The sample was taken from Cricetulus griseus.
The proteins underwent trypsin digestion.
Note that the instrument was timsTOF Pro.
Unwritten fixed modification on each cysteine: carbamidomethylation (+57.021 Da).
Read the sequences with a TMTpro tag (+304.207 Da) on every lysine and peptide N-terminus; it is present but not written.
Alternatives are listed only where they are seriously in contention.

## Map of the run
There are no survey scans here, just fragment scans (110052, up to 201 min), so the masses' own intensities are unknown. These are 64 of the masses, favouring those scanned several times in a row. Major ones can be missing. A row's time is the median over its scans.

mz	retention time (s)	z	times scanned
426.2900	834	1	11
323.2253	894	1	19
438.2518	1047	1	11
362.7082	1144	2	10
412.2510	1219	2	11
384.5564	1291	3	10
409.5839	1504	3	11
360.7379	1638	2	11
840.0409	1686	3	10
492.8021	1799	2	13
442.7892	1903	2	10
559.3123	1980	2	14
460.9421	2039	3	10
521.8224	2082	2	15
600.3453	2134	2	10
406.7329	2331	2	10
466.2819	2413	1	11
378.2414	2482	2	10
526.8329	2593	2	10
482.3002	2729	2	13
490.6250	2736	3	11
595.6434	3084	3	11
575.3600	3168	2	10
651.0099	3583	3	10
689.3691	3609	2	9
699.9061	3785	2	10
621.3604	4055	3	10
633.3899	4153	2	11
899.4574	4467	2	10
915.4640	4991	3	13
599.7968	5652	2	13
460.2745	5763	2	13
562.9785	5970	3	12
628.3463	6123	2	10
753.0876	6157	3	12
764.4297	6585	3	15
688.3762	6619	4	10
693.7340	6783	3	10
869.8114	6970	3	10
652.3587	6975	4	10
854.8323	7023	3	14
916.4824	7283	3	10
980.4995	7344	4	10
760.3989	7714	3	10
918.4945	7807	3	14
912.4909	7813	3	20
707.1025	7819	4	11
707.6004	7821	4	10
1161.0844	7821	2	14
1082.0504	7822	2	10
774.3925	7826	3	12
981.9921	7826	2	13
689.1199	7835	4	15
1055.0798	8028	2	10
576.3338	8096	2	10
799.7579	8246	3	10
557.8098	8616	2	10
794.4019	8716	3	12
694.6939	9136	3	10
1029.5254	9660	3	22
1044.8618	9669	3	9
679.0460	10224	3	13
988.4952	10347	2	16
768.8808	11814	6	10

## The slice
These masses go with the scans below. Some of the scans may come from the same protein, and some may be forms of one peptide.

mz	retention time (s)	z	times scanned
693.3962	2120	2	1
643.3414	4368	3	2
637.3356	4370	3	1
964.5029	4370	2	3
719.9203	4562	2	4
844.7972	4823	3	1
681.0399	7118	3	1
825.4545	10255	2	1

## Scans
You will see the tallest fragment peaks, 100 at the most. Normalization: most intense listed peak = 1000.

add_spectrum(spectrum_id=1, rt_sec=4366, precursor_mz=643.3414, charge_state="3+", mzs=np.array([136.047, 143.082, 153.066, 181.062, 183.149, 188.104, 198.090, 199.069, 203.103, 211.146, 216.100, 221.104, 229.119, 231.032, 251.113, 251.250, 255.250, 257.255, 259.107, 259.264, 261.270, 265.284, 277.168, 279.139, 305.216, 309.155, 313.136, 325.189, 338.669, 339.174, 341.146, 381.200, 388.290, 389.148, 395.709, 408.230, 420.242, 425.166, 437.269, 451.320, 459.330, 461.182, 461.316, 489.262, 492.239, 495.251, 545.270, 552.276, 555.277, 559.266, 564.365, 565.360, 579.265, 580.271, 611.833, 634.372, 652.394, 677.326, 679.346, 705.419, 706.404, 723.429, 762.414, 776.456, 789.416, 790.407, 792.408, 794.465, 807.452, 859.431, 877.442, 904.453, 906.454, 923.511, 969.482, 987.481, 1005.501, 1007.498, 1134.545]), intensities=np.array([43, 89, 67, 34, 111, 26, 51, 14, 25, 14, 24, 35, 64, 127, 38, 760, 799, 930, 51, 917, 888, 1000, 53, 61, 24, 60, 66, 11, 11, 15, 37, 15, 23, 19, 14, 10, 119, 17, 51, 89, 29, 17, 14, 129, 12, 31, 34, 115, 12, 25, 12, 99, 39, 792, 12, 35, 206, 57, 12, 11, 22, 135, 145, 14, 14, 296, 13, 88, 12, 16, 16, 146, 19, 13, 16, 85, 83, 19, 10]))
Annotated peaks:
y1 +K: 451.320
y2 +N: 565.360
y3 +S: 652.394
y4 +A: 723.429
y5 +A: 794.465
y6 +E: 923.511
b1 +D: 420.242
b2 +C: 580.271
b3 +P: 677.326
b4 +L: 790.407
b5 +N: 904.453
b6 +T: 1005.501
b7 +E: 1134.545
y4-H2O: 705.419
y4-NH3: 706.404
y5-H2O: 776.456
b6-H2O: 987.481
a2: 552.276
a4: 762.414
PLN internal: 325.189
PLNTE internal: 555.277
cleaved tag: 305.216
Putative IDs:
- DCPLNTEAASNK | 99%

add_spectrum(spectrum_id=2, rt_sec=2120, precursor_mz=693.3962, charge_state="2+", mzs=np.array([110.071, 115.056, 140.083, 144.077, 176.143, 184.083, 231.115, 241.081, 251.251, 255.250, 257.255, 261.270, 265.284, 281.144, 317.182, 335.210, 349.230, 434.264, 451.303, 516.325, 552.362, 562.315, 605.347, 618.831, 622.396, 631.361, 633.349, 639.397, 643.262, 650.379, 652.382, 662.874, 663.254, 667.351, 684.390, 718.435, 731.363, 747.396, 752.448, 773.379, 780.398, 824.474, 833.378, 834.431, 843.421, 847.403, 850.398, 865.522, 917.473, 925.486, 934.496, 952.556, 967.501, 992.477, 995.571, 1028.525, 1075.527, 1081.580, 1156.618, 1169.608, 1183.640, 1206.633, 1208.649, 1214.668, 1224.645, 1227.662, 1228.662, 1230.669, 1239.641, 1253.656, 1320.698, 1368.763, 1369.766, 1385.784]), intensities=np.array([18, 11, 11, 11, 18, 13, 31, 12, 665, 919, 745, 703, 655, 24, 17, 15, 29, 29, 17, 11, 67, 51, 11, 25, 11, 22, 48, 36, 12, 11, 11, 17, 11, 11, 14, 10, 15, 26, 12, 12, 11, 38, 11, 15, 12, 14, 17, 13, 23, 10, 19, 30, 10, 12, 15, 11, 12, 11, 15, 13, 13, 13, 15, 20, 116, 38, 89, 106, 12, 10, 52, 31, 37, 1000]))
Annotated peaks:
y2 +TK: 552.362
y3 +S: 639.397
y5 +AN: 824.474
y6 +Q: 952.556
b1 +E: 434.264
b2 +Q: 562.315
b3 +A: 633.349
b4 +N: 747.396
b5 +S: 834.431
b6-H2O: 917.473
a3: 605.347
precursor-H2O++: 684.390
precursor: 1385.784
Putative IDs:
- EQANSTK | 90%

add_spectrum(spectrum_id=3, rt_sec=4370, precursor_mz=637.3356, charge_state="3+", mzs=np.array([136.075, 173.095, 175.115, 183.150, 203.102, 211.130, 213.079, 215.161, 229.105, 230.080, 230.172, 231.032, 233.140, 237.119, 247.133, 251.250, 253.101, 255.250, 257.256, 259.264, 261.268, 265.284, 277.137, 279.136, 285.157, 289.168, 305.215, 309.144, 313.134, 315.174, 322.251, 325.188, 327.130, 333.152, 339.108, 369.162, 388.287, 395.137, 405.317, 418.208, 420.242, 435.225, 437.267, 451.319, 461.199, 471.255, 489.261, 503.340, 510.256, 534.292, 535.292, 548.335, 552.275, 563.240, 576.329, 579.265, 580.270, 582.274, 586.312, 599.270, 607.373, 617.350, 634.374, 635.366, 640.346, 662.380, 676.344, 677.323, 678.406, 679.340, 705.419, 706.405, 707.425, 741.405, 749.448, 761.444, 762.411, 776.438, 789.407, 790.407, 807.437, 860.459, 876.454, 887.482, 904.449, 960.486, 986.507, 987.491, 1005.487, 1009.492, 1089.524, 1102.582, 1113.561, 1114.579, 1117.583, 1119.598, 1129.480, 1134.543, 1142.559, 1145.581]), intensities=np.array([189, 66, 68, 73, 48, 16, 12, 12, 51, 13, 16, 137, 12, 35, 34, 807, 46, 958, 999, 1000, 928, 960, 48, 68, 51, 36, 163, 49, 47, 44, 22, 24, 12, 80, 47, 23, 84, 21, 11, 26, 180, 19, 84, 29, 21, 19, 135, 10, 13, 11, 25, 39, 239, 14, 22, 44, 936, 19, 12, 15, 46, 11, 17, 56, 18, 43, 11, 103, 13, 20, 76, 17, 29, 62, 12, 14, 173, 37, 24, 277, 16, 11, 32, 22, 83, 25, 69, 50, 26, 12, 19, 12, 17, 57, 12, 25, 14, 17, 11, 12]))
Annotated peaks:
y1 +K: 451.319
y4 +AS[Dehydrated]N: 705.419
b1 +D: 420.242
b2 +C: 580.270
b3 +P: 677.323
b4 +L: 790.407
b5 +N: 904.449
b7 +TE: 1134.543
y2-NH3: 548.335
y6-H2O: 887.482
y8-H2O: 1102.582
b6-H2O: 987.491
a2: 552.275
a4: 762.411
a5: 876.454
cleaved tag: 305.215
Putative IDs:
- DCPLNTEAAS[Dehydrated]NK | 40%
- DCPLNTE[Dehydrated]AASNK | 25%
- DCPLNT[Dehydrated]EAASNK | 5%
These differ only in where the modification sits.

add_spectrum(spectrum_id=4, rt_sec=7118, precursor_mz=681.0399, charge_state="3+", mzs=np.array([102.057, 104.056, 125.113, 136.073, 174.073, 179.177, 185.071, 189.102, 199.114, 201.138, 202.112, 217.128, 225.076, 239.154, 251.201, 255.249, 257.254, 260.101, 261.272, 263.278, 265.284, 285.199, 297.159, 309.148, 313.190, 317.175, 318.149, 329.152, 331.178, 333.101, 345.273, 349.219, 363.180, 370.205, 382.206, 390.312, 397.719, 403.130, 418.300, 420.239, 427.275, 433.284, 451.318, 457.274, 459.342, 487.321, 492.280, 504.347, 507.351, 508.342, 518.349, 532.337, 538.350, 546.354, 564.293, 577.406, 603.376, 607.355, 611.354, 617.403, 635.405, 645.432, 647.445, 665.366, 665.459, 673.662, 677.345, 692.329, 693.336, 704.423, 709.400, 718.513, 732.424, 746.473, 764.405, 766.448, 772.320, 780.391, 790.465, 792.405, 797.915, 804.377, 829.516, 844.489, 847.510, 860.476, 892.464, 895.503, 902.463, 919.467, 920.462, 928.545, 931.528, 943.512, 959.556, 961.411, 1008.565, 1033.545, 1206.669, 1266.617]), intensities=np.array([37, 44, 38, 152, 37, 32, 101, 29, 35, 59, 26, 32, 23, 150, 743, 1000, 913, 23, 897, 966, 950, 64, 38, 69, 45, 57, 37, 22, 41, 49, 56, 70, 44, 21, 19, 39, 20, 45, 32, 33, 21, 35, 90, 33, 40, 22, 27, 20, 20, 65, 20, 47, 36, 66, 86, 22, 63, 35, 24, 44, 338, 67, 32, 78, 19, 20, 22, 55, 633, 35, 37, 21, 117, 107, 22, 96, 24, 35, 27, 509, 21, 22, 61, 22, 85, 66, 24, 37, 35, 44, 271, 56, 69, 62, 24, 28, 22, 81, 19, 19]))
Annotated peaks:
y1 +K: 451.318
y2 +S: 538.350
y3 +P: 635.405
y4 +M: 766.448
y6 +LE: 1008.565
b3 +GSD: 564.293
b4 +E: 693.336
b5 +V: 792.405
b6 +Q: 920.462
b7 +I: 1033.545
a5: 764.405
a6: 892.464
Putative IDs:
- GSDEVQILEMPSK | 99%

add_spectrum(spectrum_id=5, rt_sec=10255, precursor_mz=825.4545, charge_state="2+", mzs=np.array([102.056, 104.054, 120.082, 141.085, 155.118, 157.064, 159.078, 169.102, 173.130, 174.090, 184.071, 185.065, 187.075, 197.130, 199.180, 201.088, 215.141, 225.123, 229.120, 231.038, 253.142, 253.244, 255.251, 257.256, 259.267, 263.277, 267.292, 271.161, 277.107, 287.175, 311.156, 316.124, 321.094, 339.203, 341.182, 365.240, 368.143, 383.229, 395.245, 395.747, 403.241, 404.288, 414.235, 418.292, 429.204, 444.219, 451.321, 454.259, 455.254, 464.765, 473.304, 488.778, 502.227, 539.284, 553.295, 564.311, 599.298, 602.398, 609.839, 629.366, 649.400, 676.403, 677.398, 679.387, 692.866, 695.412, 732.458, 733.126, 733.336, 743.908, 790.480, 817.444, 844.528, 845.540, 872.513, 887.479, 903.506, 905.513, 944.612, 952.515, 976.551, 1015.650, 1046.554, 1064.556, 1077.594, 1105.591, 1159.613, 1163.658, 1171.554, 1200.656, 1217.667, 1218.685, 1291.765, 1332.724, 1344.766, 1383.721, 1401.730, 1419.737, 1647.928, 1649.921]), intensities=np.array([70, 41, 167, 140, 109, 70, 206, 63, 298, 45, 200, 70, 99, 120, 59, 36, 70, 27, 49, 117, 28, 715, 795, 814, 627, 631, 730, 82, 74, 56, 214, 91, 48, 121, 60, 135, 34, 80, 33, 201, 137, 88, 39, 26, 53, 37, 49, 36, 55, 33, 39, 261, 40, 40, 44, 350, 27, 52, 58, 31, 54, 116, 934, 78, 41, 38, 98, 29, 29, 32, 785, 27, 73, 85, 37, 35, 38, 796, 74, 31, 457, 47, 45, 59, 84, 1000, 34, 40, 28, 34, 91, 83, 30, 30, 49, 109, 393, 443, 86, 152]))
Annotated peaks:
b1 +V: 404.288
b2 +C: 564.311
b3 +I: 677.398
b4 +I: 790.480
b5 +D: 905.513
b6 +A: 976.551
b7 +E: 1105.591
b8 +I: 1218.685
b9 +N: 1332.724
b10 +S: 1419.737
y4-H2O: 414.235
b8-H2O: 1200.656
b10-H2O: 1401.730
a3: 649.400
a7: 1077.594
precursor: 1649.921
E immonium: 102.056
Putative IDs:
- VCIIDAEINSIV | 99%
Apparently also in the isolation window: LGGSLIVAFEGSPV (2+), giving y2 215.141, b5 732.458, b6 845.540, b7 944.612, b8 1015.650, b10 1291.765

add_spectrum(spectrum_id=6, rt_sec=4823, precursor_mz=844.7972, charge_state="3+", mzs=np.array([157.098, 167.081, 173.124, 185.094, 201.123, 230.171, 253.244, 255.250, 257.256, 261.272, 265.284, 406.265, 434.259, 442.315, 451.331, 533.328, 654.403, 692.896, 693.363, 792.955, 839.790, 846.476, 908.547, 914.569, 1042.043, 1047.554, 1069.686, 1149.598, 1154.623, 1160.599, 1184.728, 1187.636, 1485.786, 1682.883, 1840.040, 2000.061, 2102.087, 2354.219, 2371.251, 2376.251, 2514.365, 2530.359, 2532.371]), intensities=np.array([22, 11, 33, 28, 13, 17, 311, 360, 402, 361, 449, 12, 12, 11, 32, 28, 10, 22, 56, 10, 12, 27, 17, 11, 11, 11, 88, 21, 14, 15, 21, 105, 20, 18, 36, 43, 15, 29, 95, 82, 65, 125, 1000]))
Annotated peaks:
y2++ +KK: 442.315
y4 +GE: 1069.686
y5 +D: 1184.728
y7++ +AE: 692.896
y9++ +VT: 792.955
y12 +PSA: 1840.040
y13 +C: 2000.061
b1 +E: 434.259
b2 +V: 533.328
b3 +C: 693.363
b7: 1047.554
a1: 406.265
Putative IDs:
- EVCPSAVTAEDGEKK | 90%

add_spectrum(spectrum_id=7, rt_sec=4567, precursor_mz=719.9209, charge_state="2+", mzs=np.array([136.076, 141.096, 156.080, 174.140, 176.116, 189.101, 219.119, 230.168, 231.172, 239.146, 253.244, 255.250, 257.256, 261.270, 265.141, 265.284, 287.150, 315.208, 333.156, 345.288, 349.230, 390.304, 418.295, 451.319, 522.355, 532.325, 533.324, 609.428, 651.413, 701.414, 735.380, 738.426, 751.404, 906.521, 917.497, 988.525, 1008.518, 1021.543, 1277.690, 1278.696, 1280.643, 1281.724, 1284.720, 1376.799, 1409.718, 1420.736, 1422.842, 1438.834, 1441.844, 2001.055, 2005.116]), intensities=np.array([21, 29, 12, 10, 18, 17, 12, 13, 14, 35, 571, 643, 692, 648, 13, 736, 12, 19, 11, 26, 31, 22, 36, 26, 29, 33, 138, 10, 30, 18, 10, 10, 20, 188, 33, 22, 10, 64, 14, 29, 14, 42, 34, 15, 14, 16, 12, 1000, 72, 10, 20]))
Annotated peaks:
y1 +K: 451.319
y2 +A: 522.355
y4 +SE: 738.426
y6 +PA: 906.521
y7 +D: 1021.543
b1 +I: 418.295
b2 +D: 533.324
b4 +PA: 701.414
b6 +SE: 917.497
b7 +A: 988.525
a1: 390.304
precursor: 1438.834
Putative IDs:
- IDPASEAK | 90%

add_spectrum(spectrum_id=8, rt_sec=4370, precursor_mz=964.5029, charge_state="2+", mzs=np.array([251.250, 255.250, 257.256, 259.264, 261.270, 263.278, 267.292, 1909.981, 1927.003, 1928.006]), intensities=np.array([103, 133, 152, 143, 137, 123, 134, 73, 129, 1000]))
Annotated peaks:
precursor: 1928.006
Putative IDs:
- DCPLNTEAASNK | 60%

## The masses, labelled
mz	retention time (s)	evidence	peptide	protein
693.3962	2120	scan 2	EQANSTK	Pus3
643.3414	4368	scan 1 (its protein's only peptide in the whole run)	DCPLNTEAASNK	AP-1 complex subunit beta-1-like protein (A0A061INS0) (rests on one peptide)
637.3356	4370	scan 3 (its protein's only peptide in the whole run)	DCPLNTEAAS[Dehydrated]NK (only a guess)	AP-1 complex subunit beta-1-like protein (A0A061INS0), if the peptide is right (rests on one peptide)
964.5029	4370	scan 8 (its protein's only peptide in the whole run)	DCPLNTEAASNK (uncertain)	AP-1 complex subunit beta-1-like protein (A0A061INS0), if the peptide is right (rests on one peptide)
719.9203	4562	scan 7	IDPASEAK	Foxk1
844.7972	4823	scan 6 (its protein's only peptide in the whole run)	EVCPSAVTAEDGEKK	Autophagy protein 5 (G3HVR2) (rests on one peptide)
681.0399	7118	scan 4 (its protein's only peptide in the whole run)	GSDEVQILEMPSK	Gnb1l (rests on one peptide)
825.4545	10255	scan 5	VCIIDAEINSIV	Pus3

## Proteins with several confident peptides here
- Scans 2 and 5: 2 peptides of tRNA pseudouridine(38/39) synthase (Pus3, A0A3L7HUD5). These scans cover residues 30-36 and 469-480 of its 480 residues.